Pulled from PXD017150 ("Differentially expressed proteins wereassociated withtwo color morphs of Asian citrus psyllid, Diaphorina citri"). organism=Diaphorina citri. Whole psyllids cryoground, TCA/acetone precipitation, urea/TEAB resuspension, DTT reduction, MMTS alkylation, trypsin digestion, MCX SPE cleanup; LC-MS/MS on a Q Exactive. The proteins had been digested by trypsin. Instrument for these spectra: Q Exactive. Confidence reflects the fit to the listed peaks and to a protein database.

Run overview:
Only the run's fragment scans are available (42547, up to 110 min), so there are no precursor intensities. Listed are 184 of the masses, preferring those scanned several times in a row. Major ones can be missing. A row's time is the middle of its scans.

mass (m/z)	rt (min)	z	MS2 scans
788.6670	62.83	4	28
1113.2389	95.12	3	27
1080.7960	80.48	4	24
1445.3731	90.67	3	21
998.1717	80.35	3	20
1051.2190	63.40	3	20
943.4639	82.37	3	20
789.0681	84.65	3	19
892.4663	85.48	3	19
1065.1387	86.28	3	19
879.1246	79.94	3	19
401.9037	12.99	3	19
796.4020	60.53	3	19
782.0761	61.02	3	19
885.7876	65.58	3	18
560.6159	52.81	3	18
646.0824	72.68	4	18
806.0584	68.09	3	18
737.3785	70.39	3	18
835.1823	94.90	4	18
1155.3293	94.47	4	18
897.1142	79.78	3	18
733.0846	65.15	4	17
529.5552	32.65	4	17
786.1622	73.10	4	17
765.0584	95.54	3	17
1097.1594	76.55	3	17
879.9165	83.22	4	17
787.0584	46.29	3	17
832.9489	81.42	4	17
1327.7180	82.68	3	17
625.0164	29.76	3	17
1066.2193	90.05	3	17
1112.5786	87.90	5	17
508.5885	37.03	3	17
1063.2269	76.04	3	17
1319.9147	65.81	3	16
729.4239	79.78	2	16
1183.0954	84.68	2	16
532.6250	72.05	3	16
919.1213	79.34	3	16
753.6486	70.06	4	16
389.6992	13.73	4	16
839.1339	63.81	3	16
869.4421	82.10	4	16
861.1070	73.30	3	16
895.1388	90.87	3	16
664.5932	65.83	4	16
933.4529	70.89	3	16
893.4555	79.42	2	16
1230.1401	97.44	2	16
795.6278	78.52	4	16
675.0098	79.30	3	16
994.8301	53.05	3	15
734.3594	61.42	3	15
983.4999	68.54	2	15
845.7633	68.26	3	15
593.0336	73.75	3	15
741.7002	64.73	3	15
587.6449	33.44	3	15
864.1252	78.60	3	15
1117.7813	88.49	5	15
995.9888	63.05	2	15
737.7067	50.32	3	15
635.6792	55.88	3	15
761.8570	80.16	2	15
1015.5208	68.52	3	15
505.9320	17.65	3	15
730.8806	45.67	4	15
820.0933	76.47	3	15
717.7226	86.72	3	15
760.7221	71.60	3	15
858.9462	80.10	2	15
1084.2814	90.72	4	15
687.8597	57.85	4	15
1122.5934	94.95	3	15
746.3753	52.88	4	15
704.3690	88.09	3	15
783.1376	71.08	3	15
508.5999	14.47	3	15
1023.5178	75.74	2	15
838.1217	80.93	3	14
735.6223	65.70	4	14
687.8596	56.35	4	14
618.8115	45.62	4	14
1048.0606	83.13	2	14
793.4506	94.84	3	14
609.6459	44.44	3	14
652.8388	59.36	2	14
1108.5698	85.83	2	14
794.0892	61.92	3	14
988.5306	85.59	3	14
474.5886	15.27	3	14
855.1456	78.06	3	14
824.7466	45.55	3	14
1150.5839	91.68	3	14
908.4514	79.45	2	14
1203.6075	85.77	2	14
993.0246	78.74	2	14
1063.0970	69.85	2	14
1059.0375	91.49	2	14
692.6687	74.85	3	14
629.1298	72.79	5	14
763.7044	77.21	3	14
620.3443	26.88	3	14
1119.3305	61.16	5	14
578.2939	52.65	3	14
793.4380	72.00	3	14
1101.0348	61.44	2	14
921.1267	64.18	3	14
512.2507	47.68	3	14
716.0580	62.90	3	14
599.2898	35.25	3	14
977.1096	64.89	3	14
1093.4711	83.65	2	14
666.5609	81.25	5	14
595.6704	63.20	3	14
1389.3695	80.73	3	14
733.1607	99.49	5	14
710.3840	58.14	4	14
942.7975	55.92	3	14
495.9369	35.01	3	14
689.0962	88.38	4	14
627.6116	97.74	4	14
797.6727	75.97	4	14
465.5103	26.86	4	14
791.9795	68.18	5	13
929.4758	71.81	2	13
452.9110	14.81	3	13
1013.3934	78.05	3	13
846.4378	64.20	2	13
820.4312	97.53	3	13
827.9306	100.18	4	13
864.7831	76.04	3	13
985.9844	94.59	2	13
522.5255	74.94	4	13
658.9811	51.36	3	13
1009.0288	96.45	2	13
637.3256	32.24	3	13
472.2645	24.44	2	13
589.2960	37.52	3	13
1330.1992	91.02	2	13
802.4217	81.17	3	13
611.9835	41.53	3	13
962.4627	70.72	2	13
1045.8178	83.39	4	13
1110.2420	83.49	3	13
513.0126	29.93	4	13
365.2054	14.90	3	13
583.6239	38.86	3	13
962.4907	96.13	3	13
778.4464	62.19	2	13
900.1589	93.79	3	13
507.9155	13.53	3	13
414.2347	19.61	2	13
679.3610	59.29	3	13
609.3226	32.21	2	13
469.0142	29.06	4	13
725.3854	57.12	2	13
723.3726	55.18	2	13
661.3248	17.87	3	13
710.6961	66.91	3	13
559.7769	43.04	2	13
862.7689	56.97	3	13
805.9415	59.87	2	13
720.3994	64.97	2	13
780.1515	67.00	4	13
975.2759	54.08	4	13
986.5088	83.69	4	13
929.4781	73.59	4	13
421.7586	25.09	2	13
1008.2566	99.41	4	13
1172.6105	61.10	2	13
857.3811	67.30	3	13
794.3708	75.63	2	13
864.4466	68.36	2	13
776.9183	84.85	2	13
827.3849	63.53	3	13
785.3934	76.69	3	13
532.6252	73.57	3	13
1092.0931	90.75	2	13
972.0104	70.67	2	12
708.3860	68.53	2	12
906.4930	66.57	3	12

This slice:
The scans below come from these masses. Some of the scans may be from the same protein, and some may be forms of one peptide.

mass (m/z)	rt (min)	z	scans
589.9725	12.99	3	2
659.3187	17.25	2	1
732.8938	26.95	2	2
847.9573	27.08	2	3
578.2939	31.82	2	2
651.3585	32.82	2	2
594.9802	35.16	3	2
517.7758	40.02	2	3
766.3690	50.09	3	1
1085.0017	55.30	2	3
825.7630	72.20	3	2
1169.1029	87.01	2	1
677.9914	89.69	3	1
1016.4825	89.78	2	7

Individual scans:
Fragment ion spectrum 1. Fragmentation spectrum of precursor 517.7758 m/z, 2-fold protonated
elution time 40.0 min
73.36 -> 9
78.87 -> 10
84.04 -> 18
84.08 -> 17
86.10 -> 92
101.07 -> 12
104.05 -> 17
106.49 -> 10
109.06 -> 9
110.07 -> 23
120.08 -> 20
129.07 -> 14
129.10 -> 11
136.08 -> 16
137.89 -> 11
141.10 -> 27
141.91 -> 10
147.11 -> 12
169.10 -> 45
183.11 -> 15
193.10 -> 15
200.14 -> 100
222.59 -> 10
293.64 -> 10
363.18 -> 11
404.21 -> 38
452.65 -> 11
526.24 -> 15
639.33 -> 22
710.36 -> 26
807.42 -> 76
Candidates, best first:
1) NLPAIYMGR [99%]
Fragment annotation: a_2 = 200.14; imm. L/I = 86.10; y_7 = 807.42; internal PA = 169.10; y_7^2 = 404.21; internal PA-CO = 141.10; y_6 = 710.36; y_5 = 639.33; imm. M = 104.05; imm. Y = 136.08; y_4 = 526.24; y_3 = 363.18

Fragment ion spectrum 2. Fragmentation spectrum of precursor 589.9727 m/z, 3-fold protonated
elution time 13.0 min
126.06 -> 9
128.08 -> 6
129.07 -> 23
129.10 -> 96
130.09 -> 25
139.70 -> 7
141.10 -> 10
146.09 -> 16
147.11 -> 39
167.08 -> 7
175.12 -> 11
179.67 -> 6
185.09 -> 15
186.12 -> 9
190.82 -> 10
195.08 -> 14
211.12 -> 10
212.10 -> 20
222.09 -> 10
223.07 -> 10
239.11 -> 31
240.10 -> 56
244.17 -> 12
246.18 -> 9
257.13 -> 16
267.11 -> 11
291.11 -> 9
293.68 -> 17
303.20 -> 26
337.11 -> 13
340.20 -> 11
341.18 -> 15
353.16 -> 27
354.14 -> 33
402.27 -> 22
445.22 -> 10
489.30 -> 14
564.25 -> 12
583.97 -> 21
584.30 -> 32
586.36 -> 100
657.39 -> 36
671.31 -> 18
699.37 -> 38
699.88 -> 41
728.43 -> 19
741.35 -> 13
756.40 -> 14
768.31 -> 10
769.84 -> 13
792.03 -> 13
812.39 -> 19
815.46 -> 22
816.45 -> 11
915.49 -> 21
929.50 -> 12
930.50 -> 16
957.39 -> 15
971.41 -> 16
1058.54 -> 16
Candidates, best first:
1) QQNPGGKENSAAPSVGVK [99%]
Fragment annotation: y_6 = 586.36; y_1-H2O = 129.10; b_2-NH3 = 240.10; y_15^2 13C = 699.88; y_1 = 147.11; y_15^2 = 699.37; y_7 = 657.39; b_3-NH3 = 354.14; precursor-NH3^3 = 584.30; b_2-H2O = 239.11; b_3-H2O = 353.16; y_3 = 303.20; y_1-NH3 = 130.09; y_4 = 402.27; y_9 = 815.46; precursor-H2O^3 = 583.97; internal NP = 212.10; y_8 = 728.43; y_6^2 = 293.68; b_2 = 257.13; y_11 = 1058.54; internal PSVG = 341.18; internal PS = 185.09; y_16^2 = 756.40; y_5 = 489.30; y_10 = 929.50; b_6-H2O = 564.25; internal PGGK = 340.20; y_2 = 246.18; internal GK = 186.12; internal PS-H2O = 167.08

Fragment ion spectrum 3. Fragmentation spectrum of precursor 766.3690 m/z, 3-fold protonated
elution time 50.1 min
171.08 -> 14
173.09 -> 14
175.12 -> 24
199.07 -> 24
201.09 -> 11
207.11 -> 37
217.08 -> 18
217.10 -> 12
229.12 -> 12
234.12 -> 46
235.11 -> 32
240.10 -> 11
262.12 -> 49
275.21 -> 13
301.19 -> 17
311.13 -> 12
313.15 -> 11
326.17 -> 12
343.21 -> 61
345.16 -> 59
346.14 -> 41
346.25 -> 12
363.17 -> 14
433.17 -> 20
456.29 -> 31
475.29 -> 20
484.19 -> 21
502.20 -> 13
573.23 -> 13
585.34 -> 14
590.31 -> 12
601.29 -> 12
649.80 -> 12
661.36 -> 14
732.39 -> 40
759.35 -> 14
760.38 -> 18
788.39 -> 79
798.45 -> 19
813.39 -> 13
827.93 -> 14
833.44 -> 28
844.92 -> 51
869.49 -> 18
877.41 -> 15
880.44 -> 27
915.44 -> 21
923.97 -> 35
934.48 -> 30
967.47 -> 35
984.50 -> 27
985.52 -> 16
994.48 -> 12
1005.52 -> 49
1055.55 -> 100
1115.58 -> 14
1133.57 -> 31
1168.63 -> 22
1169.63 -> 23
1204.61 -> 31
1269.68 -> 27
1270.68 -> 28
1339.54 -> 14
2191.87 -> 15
Candidates, best first:
1) ESFSSALGNAEAQATTAADEAKK [99%]
Fragment annotation: y_16^2 = 788.39; y_17^2 = 844.92; y_10 = 1005.52; b_3-H2O = 346.14; y_7 = 732.39; internal SF-CO = 207.11; y_20^2 = 967.47; y_19^2 = 923.97; internal SF = 235.11; y_11 = 1133.57; y_12 = 1204.61; y_9 = 934.48; y_8 = 833.44; y_18^2 = 880.44; b_2-H2O = 199.07; y_19-NH3^2 = 915.44; b_4-H2O = 433.17; y_4 = 475.29; precursor-H2O^3 = 760.38; b_2 = 217.08; internal AT = 173.09; y_11-H2O = 1115.58; y_6 = 661.36; y_2 = 275.21; internal SF-H2O = 217.10; y_3 = 346.25; y_5 = 590.31; internal AE = 201.09
Probably mixed in: NFTIADANVEIPAR (2+, m/z 765.90): y_1 = 175.12; b_2 = 262.12; y_3 = 343.21; b_3 = 363.17; y_4 = 456.29; y_7 = 798.45; y_8 = 869.49; y_9 = 984.50; y_10 = 1055.55; y_11 = 1168.63; y_12 = 1269.68

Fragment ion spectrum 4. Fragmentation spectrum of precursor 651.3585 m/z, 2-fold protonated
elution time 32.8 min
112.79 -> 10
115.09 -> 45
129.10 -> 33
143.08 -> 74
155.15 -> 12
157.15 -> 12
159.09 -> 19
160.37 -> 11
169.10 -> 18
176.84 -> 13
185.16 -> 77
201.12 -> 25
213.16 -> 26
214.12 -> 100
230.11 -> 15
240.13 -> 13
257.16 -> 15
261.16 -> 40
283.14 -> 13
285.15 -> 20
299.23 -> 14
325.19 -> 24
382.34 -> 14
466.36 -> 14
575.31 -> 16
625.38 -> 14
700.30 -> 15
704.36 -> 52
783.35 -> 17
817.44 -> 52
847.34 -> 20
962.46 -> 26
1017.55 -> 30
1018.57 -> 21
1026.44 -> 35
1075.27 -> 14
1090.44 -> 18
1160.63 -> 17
Candidates, best first:
1) AAAASLIESQVNK [99%]
Fragment annotation: b_3 = 214.12; b_2 = 143.08; y_7 = 817.44; y_6 = 704.36; a_2 = 115.09; y_2 = 261.16; y_1-H2O = 129.10; internal SL = 201.12; b_4 = 285.15; y_5 = 575.31; a_4 = 257.16; internal AAS = 230.11

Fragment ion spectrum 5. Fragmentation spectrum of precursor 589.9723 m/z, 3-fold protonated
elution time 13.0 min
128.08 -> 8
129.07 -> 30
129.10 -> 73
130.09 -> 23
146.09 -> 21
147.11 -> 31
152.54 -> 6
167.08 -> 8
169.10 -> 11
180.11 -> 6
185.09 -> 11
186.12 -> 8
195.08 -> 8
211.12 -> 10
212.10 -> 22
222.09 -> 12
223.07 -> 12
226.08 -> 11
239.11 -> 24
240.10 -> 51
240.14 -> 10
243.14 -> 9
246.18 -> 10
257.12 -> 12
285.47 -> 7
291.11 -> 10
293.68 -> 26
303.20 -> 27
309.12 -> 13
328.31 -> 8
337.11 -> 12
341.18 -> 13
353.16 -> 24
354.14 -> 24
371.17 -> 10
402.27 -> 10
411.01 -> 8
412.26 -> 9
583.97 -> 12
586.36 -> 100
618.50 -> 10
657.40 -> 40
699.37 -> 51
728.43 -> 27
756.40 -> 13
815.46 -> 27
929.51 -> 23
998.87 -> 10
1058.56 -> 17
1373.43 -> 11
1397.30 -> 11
Same precursor as scan 2 and at about the same time. Recurring here: scan 2's y_6^2, y_7, y_8, y_9, y_10, y_11, y_15^2 and y_16^2.
Candidates, best first:
1) QQNPGGKENSAAPSVGVK [99%]
Fragment annotation: y_6 = 586.36; y_1-H2O = 129.10; y_15^2 = 699.37; b_2-NH3 = 240.10; y_7 = 657.40; y_1 = 147.11; y_8 = 728.43; y_3 = 303.20; y_9 = 815.46; y_6^2 = 293.68; b_2-H2O = 239.11; b_3-NH3 = 354.14; b_3-H2O = 353.16; y_10 = 929.51; y_1-NH3 = 130.09; internal NP = 212.10; y_11 = 1058.56; internal PSVG = 341.18; y_16^2 = 756.40; b_2 = 257.12; precursor-H2O^3 = 583.97; internal PS = 185.09; internal AP = 169.10; internal AAP = 240.14; b_3 = 371.17; y_4 = 402.27; y_2 = 246.18; internal GGK = 243.14; internal PS-H2O = 167.08; internal GK = 186.12

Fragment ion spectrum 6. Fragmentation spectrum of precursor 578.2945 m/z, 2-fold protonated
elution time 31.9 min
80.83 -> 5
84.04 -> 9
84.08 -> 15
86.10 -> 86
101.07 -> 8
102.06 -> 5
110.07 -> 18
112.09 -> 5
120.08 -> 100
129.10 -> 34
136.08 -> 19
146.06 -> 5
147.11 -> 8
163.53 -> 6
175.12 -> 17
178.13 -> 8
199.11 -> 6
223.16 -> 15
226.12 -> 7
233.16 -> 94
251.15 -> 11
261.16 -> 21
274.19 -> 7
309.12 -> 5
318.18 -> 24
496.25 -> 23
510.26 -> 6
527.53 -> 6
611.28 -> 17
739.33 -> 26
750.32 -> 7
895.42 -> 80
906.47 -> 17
Candidates, best first:
1) FIGVQDSAYR [99%]
Fragment annotation: imm. F = 120.08; a_2 = 233.16; imm. L/I = 86.10; y_8 = 895.42; y_6 = 739.33; b_3 = 318.18; y_4 = 496.25; b_2 = 261.16; imm. Y = 136.08; y_1 = 175.12; y_5 = 611.28; imm. Q-NH3 = 84.04; imm. Q = 101.07; imm. R-NH3 = 112.09

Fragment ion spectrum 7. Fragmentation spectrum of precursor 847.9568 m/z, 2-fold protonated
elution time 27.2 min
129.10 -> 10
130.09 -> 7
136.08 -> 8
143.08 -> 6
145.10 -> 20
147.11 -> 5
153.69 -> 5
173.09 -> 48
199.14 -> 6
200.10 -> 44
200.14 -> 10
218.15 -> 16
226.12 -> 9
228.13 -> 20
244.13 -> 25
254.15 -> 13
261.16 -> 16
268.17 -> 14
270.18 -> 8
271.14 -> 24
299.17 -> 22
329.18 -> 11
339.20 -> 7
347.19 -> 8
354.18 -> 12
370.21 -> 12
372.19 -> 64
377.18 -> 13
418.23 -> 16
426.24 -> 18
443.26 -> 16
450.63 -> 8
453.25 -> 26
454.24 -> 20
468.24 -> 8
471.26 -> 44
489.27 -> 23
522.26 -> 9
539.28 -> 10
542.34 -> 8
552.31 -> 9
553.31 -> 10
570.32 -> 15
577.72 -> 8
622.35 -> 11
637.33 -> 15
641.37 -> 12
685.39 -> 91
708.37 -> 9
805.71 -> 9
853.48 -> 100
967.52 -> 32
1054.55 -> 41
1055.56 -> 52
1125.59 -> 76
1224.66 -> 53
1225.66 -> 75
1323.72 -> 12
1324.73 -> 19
Candidates, best first:
1) TAAQVVASNPAPVAAEAK [99%]
Fragment annotation: y_9 = 853.48; y_7 = 685.39; y_12 = 1125.59; y_13 13C = 1225.66; b_4 = 372.19; y_13 = 1224.66; y_11 13C = 1055.56; b_2 = 173.09; internal AQ = 200.10; b_5 = 471.26; y_11 = 1054.55; y_10 = 967.52; b_5-H2O = 453.25; b_3 = 244.13; internal AAQ = 271.14; y_5 = 489.27; internal AQV = 299.17; a_2 = 145.10; internal QV = 228.13; y_14 13C = 1324.73; y_4 = 418.23; a_5 = 443.26; y_2 = 218.15; b_6 = 570.32; internal APV = 268.17; internal AAQV = 370.21; y_14 = 1323.72; b_4-H2O = 354.18; b_7 = 641.37; y_3-H2O = 329.18; y_1-H2O = 129.10; y_2-H2O = 200.14; internal PVAAEA = 539.28; b_3-H2O = 226.12; b_6-H2O = 552.31; internal PVAAE = 468.24; y_3 = 347.19; internal APVA = 339.20; y_1-NH3 = 130.09; internal VV = 199.14; internal AA = 143.08; y_1 = 147.11

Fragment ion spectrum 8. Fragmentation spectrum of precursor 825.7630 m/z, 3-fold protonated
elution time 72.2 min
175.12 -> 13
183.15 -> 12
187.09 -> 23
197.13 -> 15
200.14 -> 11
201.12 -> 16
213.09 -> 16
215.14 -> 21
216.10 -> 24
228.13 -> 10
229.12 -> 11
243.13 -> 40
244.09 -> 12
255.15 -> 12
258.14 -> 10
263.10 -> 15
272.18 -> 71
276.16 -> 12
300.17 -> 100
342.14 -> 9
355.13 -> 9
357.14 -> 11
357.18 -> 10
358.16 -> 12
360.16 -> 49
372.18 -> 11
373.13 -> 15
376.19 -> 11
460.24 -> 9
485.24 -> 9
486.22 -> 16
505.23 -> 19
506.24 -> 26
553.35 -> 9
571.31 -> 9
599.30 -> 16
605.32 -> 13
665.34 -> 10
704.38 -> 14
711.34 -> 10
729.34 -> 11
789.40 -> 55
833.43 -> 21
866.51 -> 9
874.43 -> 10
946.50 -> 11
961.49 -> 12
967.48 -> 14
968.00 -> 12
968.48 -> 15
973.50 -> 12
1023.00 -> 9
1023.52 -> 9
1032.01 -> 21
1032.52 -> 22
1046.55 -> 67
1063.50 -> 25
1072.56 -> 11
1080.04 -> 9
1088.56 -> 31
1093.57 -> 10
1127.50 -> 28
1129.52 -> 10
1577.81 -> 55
Candidates, best first:
1) LWLEENLPGSDKFIEVVTEEK [99%]
Fragment annotation: b_2 = 300.17; a_2 = 272.18; y_14^2 = 789.40; y_14 = 1577.81; y_19^2 = 1088.56; y_4 = 506.24; y_7 = 833.43; y_18^2 = 1032.01; internal LEEN = 486.22; internal EEN = 373.13; y_6 = 704.38; y_17^2 = 967.48; y_5 = 605.32; y_2 = 276.16; internal PGSD = 357.14; y_8 = 946.50; internal LEE = 372.18; internal ENL = 357.18; y_2-H2O = 258.14; y_9 = 1093.57; y_18-H2O^2 = 1023.00; internal PGSDK = 485.24; internal EEN-H2O = 355.13; y_19-NH3^2 = 1080.04

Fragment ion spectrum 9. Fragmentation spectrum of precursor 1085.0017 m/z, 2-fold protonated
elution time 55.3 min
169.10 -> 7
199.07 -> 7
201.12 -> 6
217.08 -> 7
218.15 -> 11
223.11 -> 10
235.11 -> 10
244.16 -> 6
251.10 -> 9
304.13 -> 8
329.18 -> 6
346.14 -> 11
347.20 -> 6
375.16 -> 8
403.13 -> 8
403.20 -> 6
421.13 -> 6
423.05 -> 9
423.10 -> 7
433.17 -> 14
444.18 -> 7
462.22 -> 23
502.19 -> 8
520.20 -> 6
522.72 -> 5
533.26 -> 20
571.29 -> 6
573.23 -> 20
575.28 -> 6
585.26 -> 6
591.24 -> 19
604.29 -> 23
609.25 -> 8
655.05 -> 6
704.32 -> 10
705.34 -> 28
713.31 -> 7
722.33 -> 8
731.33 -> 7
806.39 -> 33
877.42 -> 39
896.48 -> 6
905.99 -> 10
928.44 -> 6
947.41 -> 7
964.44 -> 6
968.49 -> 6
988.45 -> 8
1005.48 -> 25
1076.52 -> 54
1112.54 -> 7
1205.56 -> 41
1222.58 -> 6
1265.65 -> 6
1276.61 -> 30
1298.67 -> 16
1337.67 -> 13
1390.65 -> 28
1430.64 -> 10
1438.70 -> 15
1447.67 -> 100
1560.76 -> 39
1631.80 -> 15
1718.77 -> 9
Against scan 3, the neutral mass is about 128.10 Da lighter. The peaks in common include that scan's b_2. Moved by the same mass: scan 3's y_3 to 218.15 (y_2 here), y_4 to 347.20 (y_3 here), y_5 to 462.22 (y_4 here), y_6 to 533.26 (y_5 here), y_7 to 604.29 (y_6 here).
Candidates, best first:
1) ESFSSALGNAEAQATTAADEAK [99%]
Fragment annotation: y_15 = 1447.67; y_11 = 1076.52; y_12 = 1205.56; y_9 = 877.42; y_16 = 1560.76; y_8 = 806.39; y_13 = 1276.61; y_7 = 705.34; y_14 = 1390.65; y_10 = 1005.48; y_4 = 462.22; y_6 = 604.29; y_5 = 533.26; b_6-H2O = 591.24; y_17 = 1631.80; b_4-H2O = 433.17; b_3-H2O = 346.14; y_2 = 218.15; internal SF = 235.11; y_15-NH3 = 1430.64; b_7-H2O = 704.32; b_6 = 609.25; y_10-NH3 = 988.45; b_7 = 722.33; b_2-H2O = 199.07; b_10-NH3 = 947.41; b_2 = 217.08; b_10 = 964.44; b_5-H2O = 520.20; y_2-NH3 = 201.12; y_3-H2O = 329.18; y_3 = 347.20

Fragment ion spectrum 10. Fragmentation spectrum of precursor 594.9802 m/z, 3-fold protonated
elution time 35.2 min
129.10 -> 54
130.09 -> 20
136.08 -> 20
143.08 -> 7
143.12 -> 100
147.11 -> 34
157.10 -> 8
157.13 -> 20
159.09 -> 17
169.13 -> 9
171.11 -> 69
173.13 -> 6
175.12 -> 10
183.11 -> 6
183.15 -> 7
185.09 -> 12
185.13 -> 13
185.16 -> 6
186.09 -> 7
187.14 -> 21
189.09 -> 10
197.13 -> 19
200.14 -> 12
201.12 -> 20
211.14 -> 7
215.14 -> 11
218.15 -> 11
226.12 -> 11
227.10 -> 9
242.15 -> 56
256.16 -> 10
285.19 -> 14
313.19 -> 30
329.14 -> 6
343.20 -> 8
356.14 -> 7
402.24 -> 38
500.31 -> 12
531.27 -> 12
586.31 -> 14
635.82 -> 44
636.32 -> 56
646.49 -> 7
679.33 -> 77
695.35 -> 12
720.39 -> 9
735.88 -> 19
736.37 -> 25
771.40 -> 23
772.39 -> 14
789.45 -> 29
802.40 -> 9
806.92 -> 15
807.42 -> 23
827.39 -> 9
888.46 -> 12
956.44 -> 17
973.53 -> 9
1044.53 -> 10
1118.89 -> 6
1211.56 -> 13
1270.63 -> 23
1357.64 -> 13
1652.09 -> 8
Candidates, best first:
1) GLAAISPEEIRDEPSAK [99%]
Fragment annotation: a_2 = 143.12; y_12^2 = 679.33; b_2 = 171.11; b_3 = 242.15; y_11^2 13C = 636.32; y_1-H2O = 129.10; y_11^2 = 635.82; y_4 = 402.24; y_1 = 147.11; b_4 = 313.19; y_13^2 13C = 736.37; y_14^2 = 771.40; y_11 = 1270.63; y_15^2 13C = 807.42; y_1-NH3 = 130.09; y_2-NH3 = 201.12; internal LA-CO = 157.13; y_13^2 = 735.88; y_15^2 = 806.92; a_4 = 285.19; internal LA = 185.13; y_12 = 1357.64; internal SP = 185.09; y_2-H2O = 200.14; y_5 = 531.27; y_2 = 218.15; internal LAA = 256.16; y_9 = 1044.53; internal PE = 227.10; y_7 = 802.40; internal SP-CO = 157.10; internal AAIS = 343.20; internal AA = 143.08; internal PEE = 356.14

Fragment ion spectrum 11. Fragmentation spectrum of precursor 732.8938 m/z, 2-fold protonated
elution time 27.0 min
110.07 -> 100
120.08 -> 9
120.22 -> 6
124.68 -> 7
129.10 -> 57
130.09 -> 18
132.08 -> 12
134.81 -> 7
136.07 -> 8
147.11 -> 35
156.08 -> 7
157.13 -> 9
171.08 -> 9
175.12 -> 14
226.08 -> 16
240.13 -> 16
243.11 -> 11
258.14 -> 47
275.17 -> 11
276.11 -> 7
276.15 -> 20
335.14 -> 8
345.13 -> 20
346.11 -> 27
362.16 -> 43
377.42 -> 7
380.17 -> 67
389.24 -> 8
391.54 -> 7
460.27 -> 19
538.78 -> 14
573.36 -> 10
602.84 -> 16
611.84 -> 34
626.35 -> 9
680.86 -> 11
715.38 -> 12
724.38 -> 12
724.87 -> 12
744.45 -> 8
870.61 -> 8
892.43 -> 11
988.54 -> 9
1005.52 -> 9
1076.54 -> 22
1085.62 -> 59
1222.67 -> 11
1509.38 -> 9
Candidates, best first:
1) NQHPNTSLLAIEK [99%]
Fragment annotation: imm. H = 110.07; b_3 = 380.17; y_10 = 1085.62; y_1-H2O = 129.10; y_2-H2O = 258.14; b_3-H2O = 362.16; y_1 = 147.11; y_11^2 = 611.84; b_10 = 1076.54; y_2 = 276.15; y_4 = 460.27; y_1-NH3 = 130.09; b_2-NH3 = 226.08; y_11-H2O^2 = 602.84; b_10^2 = 538.78; precursor-NH3^2 = 724.38; y_11 = 1222.67; b_8 = 892.43; b_2 = 243.11; y_5 = 573.36; b_9 = 1005.52; y_3 = 389.24

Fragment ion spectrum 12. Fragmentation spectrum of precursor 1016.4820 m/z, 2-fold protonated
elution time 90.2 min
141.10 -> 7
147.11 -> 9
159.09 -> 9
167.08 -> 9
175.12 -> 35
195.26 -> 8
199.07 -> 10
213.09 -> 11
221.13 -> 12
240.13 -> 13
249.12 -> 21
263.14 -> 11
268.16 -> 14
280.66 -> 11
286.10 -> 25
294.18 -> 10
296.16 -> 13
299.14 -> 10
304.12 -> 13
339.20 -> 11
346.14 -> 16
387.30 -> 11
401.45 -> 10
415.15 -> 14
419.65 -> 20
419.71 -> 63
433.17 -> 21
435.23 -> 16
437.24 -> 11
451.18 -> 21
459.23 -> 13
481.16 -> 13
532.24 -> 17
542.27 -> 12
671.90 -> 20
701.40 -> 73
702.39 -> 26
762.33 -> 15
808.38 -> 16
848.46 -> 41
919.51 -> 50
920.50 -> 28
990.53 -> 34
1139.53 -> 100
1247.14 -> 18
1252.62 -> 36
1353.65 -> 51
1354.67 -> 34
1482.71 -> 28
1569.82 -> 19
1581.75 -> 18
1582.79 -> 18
Candidates, best first:
1) SDTFVETIC[Methylthio]AAFPSAALSR [99%]
Fragment annotation: y_11 = 1139.53; y_7 = 701.40; y_13 = 1353.65; y_9 = 919.51; y_8 = 848.46; y_12 = 1252.62; y_1 = 175.12; y_10 = 990.53; y_14 = 1482.71; b_3-H2O = 286.10; b_4-H2O = 433.17; b_4 = 451.18; internal TF = 249.12; y_15 = 1581.75; b_5-H2O = 532.24; b_7-H2O = 762.33; b_3 = 304.12; internal TF-CO = 221.13

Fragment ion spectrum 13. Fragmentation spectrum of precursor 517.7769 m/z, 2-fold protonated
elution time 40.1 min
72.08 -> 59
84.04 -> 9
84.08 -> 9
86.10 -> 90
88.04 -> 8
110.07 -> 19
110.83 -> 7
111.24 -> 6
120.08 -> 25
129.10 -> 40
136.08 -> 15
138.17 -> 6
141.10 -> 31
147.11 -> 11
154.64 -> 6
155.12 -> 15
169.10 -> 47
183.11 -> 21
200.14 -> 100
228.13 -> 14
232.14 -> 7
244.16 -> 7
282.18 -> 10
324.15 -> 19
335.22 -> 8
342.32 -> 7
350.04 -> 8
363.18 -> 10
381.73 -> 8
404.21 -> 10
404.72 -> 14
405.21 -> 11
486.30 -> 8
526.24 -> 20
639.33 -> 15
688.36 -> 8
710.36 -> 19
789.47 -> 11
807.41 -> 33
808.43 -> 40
The same precursor as scan 1 and at about the same time. Recurring here: that scan's y_3, y_4, y_6, y_7 and y_7^2.
Candidates, best first:
1) NLPAIYMGR [99%]
Fragment annotation: a_2 = 200.14; imm. L/I = 86.10; internal PA = 169.10; y_7 = 807.41; internal PA-CO = 141.10; y_4 = 526.24; y_6 = 710.36; imm. Y = 136.08; b_2 = 228.13; y_7^2 = 404.21; internal LPA = 282.18; y_3 = 363.18; y_2 = 232.14

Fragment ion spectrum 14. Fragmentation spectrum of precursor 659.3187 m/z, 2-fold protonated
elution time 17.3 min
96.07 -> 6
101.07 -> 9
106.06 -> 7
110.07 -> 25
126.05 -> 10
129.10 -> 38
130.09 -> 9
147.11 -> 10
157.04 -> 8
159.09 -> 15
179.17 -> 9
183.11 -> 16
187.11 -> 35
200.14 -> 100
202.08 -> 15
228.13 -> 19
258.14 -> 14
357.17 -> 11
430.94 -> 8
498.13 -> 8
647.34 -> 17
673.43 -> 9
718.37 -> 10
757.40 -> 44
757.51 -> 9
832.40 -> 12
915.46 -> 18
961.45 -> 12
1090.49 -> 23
Candidates, best first:
1) NIEENASANVEK [99%]
Fragment annotation: a_2 = 200.14; y_1-H2O = 129.10; y_10 = 1090.49; b_2 = 228.13; y_6 = 647.34; y_2-H2O = 258.14; y_8 = 832.40; y_9 = 961.45; b_3 = 357.17; y_7 = 718.37; y_1 = 147.11; y_1-NH3 = 130.09

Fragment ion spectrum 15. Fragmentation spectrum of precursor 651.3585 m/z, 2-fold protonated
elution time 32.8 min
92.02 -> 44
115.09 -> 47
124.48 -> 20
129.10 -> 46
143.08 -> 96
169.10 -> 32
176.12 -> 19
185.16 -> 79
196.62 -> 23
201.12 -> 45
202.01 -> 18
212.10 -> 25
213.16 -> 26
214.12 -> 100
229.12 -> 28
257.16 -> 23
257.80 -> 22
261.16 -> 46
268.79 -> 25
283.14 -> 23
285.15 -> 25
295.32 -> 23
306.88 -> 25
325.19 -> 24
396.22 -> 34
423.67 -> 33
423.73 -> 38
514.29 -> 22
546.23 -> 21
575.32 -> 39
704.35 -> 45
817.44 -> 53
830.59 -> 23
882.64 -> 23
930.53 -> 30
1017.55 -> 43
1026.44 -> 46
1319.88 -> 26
The same precursor as scan 4 and at about the same time. The peaks in common include scan 4's b_2, b_3, b_4, y_2, y_5, y_6 and y_7.
Candidates, best first:
1) AAAASLIESQVNK [99%]
Fragment annotation: b_3 = 214.12; b_2 = 143.08; y_7 = 817.44; a_2 = 115.09; y_1-H2O = 129.10; y_2 = 261.16; y_6 = 704.35; y_9 = 1017.55; y_5 = 575.32; y_8 = 930.53; b_4 = 285.15; a_4 = 257.16

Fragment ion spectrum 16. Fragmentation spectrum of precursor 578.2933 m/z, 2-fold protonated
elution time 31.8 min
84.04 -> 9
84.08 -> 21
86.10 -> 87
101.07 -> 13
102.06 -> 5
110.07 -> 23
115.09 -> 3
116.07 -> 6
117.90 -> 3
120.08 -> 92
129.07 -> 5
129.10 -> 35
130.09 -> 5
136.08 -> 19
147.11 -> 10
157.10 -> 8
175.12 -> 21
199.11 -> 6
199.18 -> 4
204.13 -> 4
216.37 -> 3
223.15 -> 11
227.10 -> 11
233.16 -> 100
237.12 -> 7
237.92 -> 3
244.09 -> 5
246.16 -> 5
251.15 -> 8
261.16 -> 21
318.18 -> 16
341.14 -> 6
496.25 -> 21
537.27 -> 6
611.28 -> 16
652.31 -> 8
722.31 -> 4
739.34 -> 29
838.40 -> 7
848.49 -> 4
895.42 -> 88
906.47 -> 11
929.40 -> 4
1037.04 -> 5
Same precursor as scan 6 and at about the same time. Recurring here: scan 6's b_2, b_3, y_1, y_4, y_5, y_6 and y_8.
Candidates, best first:
1) FIGVQDSAYR [99%]
Fragment annotation: a_2 = 233.16; imm. F = 120.08; y_8 = 895.42; imm. L/I = 86.10; internal GV-CO = 129.10; y_6 = 739.34; y_4 = 496.25; b_2 = 261.16; y_1 = 175.12; imm. Y = 136.08; y_5 = 611.28; b_3 = 318.18; imm. Q = 101.07; imm. Q-NH3 = 84.04; internal GV = 157.10; y_7 = 838.40; internal QD = 244.09; y_6-NH3 = 722.31

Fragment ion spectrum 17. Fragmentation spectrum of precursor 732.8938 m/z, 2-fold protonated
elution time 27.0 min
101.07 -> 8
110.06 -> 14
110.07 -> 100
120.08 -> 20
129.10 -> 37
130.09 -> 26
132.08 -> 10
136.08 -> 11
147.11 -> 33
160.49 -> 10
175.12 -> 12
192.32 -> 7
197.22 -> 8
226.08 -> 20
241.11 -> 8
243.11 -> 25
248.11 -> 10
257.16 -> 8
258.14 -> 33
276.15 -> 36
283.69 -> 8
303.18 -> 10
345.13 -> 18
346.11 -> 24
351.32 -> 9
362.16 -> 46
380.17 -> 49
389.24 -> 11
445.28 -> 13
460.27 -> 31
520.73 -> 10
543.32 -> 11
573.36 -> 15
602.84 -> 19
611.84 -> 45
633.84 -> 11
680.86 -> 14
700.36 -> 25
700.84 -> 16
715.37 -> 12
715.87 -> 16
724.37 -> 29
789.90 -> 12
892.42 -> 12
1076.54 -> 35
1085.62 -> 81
The same precursor as scan 11 and at about the same time. The peaks in common include scan 11's b_10, y_1, y_2, y_3, y_4, y_5, y_10 and y_11^2.
Candidates, best first:
1) NQHPNTSLLAIEK [99%]
Fragment annotation: imm. H = 110.07; y_10 = 1085.62; b_3 = 380.17; b_3-H2O = 362.16; y_11^2 = 611.84; y_1-H2O = 129.10; y_2 = 276.15; b_10 = 1076.54; y_1 = 147.11; y_2-H2O = 258.14; y_4 = 460.27; precursor-NH3^2 = 724.37; y_1-NH3 = 130.09; b_2 = 243.11; b_2-NH3 = 226.08; y_11-H2O^2 = 602.84; y_5 = 573.36; b_8 = 892.42; y_10^2 = 543.32; y_3 = 389.24; imm. Q = 101.07

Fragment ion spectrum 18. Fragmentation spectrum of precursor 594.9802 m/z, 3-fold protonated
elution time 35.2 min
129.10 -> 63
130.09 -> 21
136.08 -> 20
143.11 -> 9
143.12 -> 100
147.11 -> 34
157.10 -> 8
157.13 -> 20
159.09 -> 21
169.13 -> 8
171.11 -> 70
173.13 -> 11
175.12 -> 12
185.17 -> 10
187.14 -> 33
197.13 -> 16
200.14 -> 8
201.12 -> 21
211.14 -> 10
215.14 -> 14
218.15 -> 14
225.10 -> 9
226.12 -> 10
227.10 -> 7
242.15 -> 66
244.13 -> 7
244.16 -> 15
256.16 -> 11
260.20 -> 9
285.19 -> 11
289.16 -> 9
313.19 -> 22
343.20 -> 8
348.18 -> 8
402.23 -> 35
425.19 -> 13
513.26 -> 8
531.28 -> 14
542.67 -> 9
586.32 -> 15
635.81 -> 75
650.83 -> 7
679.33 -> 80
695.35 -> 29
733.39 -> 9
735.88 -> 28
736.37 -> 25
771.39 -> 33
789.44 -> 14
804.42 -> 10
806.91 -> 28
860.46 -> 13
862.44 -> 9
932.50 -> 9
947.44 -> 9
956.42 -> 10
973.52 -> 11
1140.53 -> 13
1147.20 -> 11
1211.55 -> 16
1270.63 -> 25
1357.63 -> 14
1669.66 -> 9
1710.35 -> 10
The same precursor as scan 10 and at about the same time. Recurring here: that scan's y_4, y_5, y_11, y_11^2, y_12^2, y_13^2, y_14^2 and y_15^2.
Candidates, best first:
1) GLAAISPEEIRDEPSAK [99%]
Fragment annotation: a_2 = 143.12; y_12^2 = 679.33; y_11^2 = 635.81; b_2 = 171.11; b_3 = 242.15; y_1-H2O = 129.10; y_4 = 402.23; y_1 = 147.11; y_14^2 = 771.39; y_15^2 = 806.91; y_13^2 = 735.88; y_11 = 1270.63; b_4 = 313.19; y_1-NH3 = 130.09; y_2-NH3 = 201.12; y_5 = 531.28; y_2 = 218.15; a_4 = 285.19; internal LAA = 256.16; y_5-H2O = 513.26; internal AAIS = 343.20; y_2-H2O = 200.14; internal PE = 227.10

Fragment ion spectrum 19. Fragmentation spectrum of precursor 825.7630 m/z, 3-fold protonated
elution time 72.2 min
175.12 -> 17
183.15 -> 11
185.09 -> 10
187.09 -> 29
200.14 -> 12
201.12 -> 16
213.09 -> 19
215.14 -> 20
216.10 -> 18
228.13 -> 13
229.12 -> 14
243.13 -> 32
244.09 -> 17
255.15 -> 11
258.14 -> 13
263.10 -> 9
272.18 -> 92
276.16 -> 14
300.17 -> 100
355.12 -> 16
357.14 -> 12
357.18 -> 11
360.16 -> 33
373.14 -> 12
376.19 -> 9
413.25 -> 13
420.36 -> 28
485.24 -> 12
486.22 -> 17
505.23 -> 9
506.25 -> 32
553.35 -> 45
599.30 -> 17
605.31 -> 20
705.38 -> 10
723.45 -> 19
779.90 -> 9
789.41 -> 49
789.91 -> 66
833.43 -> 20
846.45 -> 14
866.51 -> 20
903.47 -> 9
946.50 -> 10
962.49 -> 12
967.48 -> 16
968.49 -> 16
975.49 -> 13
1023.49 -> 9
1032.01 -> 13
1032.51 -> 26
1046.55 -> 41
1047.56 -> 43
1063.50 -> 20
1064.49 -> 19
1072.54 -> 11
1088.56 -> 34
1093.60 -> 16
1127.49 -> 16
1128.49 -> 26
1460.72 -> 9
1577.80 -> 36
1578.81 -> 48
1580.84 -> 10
The same precursor as scan 8 and at about the same time. The peaks in common include scan 8's y_5, y_7, y_8, y_14, y_14^2, y_17^2, y_18^2 and y_19^2.
Candidates, best first:
1) LWLEENLPGSDKFIEVVTEEK [99%]
Fragment annotation: b_2 = 300.17; a_2 = 272.18; y_14^2 13C = 789.91; y_14^2 = 789.41; y_14 13C = 1578.81; y_14 = 1577.80; y_19^2 = 1088.56; y_4 = 506.25; y_18^2 13C = 1032.51; y_5 = 605.31; y_7 = 833.43; internal LEEN = 486.22; y_17^2 = 967.48; internal EEN-H2O = 355.12; y_2 = 276.16; y_18^2 = 1032.01; b_3 = 413.25; y_2-H2O = 258.14; internal PGSD = 357.14; internal EEN = 373.14; internal ENL = 357.18; y_8 = 946.50; y_18-NH3^2 = 1023.49

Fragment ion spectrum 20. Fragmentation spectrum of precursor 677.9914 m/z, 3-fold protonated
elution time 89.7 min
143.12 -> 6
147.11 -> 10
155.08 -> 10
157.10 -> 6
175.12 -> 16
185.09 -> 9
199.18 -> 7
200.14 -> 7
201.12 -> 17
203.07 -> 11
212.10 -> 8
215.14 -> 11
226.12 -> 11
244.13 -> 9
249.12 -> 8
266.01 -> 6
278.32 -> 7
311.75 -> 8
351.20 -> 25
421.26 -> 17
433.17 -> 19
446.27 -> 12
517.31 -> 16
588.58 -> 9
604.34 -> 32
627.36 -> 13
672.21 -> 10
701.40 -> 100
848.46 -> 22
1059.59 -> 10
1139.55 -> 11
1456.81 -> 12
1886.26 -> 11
Same neutral mass as scan 12, in a different charge state. Shared peaks include scan 12's y_1, y_7 and y_8.
Candidates, best first:
1) SDTFVETIC[Methylthio]AAFPSAALSR [90%]
Fragment annotation: y_7 = 701.40; y_6 = 604.34; y_7^2 = 351.20; y_8 = 848.46; b_4-H2O = 433.17; internal LS = 201.12; y_1 = 175.12; y_5 = 517.31; y_4 = 446.27; b_2 = 203.07; internal TI = 215.14; internal PS = 185.09; internal TF = 249.12; internal PS-CO = 157.10

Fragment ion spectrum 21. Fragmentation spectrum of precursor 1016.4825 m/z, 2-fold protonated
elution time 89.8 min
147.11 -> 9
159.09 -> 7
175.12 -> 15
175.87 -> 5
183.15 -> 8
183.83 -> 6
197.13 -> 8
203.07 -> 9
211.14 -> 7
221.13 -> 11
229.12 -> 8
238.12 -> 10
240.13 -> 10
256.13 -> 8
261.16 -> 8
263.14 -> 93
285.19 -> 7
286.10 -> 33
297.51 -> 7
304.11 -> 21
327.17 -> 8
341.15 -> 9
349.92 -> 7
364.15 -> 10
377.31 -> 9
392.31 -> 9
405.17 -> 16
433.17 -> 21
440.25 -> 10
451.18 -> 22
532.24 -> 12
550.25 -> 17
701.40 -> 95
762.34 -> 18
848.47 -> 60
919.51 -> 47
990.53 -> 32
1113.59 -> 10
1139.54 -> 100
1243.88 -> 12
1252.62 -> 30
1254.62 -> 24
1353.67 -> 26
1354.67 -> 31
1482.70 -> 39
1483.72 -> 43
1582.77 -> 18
The same precursor as scan 12 and at about the same time. The peaks in common include that scan's y_7, y_8, y_9, y_10, y_11, y_12, y_13 and y_14.
Candidates, best first:
1) SDTFVETIC[Methylthio]AAFPSAALSR [99%]
Fragment annotation: y_11 = 1139.54; y_7 = 701.40; y_8 = 848.47; y_9 = 919.51; y_14 = 1482.70; b_3-H2O = 286.10; y_10 = 990.53; y_13 13C = 1354.67; y_12 = 1252.62; y_13 = 1353.67; b_4 = 451.18; b_4-H2O = 433.17; b_3 = 304.11; b_7-H2O = 762.34; b_5 = 550.25; y_1 = 175.12; b_5-H2O = 532.24; internal DTF = 364.15; internal PSAAL = 440.25; b_2 = 203.07; internal PSAA = 327.17; internal VE = 229.12; internal PSA = 256.13

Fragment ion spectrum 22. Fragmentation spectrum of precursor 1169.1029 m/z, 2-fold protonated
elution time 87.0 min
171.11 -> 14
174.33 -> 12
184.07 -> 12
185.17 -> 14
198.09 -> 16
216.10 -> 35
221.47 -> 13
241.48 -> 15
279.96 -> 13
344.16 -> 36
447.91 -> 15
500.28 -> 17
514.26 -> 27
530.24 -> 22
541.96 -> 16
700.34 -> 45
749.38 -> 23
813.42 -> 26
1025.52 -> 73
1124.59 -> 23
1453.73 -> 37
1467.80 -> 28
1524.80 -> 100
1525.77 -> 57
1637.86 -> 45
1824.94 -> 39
Candidates, best first:
1) AVSQQWIADTLVYLETETAAK [90%]
Fragment annotation: y_14 = 1524.80; y_9 = 1025.52; y_15 = 1637.86; b_6 = 700.34; y_13 = 1453.73; internal SQQ = 344.16; internal SQ = 216.10; b_5 = 514.26; b_7 = 813.42; y_10 = 1124.59; y_7 = 749.38; internal SQQW = 530.24; internal SQ-H2O = 198.09; b_2 = 171.11

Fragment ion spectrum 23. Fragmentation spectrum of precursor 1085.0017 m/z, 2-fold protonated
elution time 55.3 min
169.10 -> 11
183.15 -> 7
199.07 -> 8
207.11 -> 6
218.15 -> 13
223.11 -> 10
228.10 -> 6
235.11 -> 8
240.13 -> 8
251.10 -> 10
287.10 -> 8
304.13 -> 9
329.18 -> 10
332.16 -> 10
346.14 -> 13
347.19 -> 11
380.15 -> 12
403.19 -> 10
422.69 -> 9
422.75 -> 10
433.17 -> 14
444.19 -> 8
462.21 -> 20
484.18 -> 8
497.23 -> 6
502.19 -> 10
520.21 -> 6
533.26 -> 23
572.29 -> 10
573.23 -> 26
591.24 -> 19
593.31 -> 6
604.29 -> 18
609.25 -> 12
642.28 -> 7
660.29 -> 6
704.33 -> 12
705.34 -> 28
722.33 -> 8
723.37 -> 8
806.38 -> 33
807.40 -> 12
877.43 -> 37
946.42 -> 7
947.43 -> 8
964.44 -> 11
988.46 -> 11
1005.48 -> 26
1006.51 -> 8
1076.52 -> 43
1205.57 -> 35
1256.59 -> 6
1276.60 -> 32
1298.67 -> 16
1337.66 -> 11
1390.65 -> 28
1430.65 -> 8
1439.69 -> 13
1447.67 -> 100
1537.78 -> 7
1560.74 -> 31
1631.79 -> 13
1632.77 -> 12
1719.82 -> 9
Same precursor as scan 9 and at about the same time. The peaks in common include scan 9's y_10, y_11, y_12, y_13, y_14, y_15, y_16 and y_17.
Candidates, best first:
1) ESFSSALGNAEAQATTAADEAK [99%]
Fragment annotation: y_15 = 1447.67; y_11 = 1076.52; y_9 = 877.43; y_12 = 1205.57; y_8 = 806.38; y_13 = 1276.60; y_16 = 1560.74; y_7 = 705.34; y_14 = 1390.65; y_10 = 1005.48; y_5 = 533.26; y_4 = 462.21; b_6-H2O = 591.24; y_6 = 604.29; b_4-H2O = 433.17; y_17 = 1631.79; b_3-H2O = 346.14; y_2 = 218.15; b_6 = 609.25; y_17-H2O^2 = 807.40; b_7-H2O = 704.33; y_10-NH3 = 988.46; y_3 = 347.19; b_10 = 964.44; y_3-H2O = 329.18; internal SF = 235.11; y_15-NH3 = 1430.65; b_7 = 722.33; b_10-NH3 = 947.43; b_2-H2O = 199.07; b_10-H2O = 946.42; internal SF-CO = 207.11; b_5-H2O = 520.21

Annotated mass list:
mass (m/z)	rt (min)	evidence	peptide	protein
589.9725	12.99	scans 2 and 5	QQNPGGKENSAAPSVGVK	Protein LSM14 homolog A (A0A1S3DAQ1)
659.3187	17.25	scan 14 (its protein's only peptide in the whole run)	NIEENASANVEK	Ras-related protein Rab-13 (A0A1S3DD44) (rests on one peptide)
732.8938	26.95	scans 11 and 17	NQHPNTSLLAIEK	Large ribosomal subunit protein eL33 (A0A3Q0J764)
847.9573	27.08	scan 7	TAAQVVASNPAPVAAEAK	Protein LSM14 homolog A (A0A1S3DAQ1)
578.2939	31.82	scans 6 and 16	FIGVQDSAYR	MICOS complex subunit MIC60 (A0A3Q0J999)
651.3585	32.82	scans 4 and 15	AAAASLIESQVNK	Uncharacterized protein LOC103507921 isoform X2 (A0A3Q0IVQ9)
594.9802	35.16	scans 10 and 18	GLAAISPEEIRDEPSAK	MICOS complex subunit MIC60 (A0A3Q0J999)
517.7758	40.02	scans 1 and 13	NLPAIYMGR	Large ribosomal subunit protein eL33 (A0A3Q0J764)
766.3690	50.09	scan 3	ESFSSALGNAEAQATTAADEAKK	Uncharacterized protein LOC103507921 isoform X2 (A0A3Q0IVQ9)
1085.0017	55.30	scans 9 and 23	ESFSSALGNAEAQATTAADEAK	Uncharacterized protein LOC103507921 isoform X2 (A0A3Q0IVQ9)
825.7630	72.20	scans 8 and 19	LWLEENLPGSDKFIEVVTEEK	MICOS complex subunit MIC60 (A0A3Q0J999)
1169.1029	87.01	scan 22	AVSQQWIADTLVYLETETAAK	MICOS complex subunit MIC60 (A0A3Q0J999)
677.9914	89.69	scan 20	SDTFVETIC[Methylthio]AAFPSAALSR	MICOS complex subunit MIC60 (A0A3Q0J999)
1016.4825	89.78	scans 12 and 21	SDTFVETIC[Methylthio]AAFPSAALSR	MICOS complex subunit MIC60 (A0A3Q0J999)

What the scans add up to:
- Scans 1, 11, 13 and 17: 2 peptides of Large ribosomal subunit protein eL33 (LOC103515989, A0A3Q0J764). These scans cover residues 81-93 and 153-161 of its 172 residues.
- Scans 2, 5 and 7: 2 peptides of Protein LSM14 homolog A (LOC103514700, A0A1S3DAQ1). These scans cover residues 362-397 of its 397 residues.
- Scans 3, 4, 9, 15 and 23: 3 peptides of Uncharacterized protein LOC103507921 isoform X2 (LOC103507921, A0A3Q0IVQ9). These scans cover residues 36-48 and 51-73 of its 156 residues.
- Scans 6, 8, 10, 12, 16, 18, 19, 20, 21 and 22: 5 peptides of MICOS complex subunit MIC60 (LOC103516929, A0A3Q0J999). These scans cover residues 73-93, 257-275, 287-296, 323-339 and 377-397 of its 410 residues.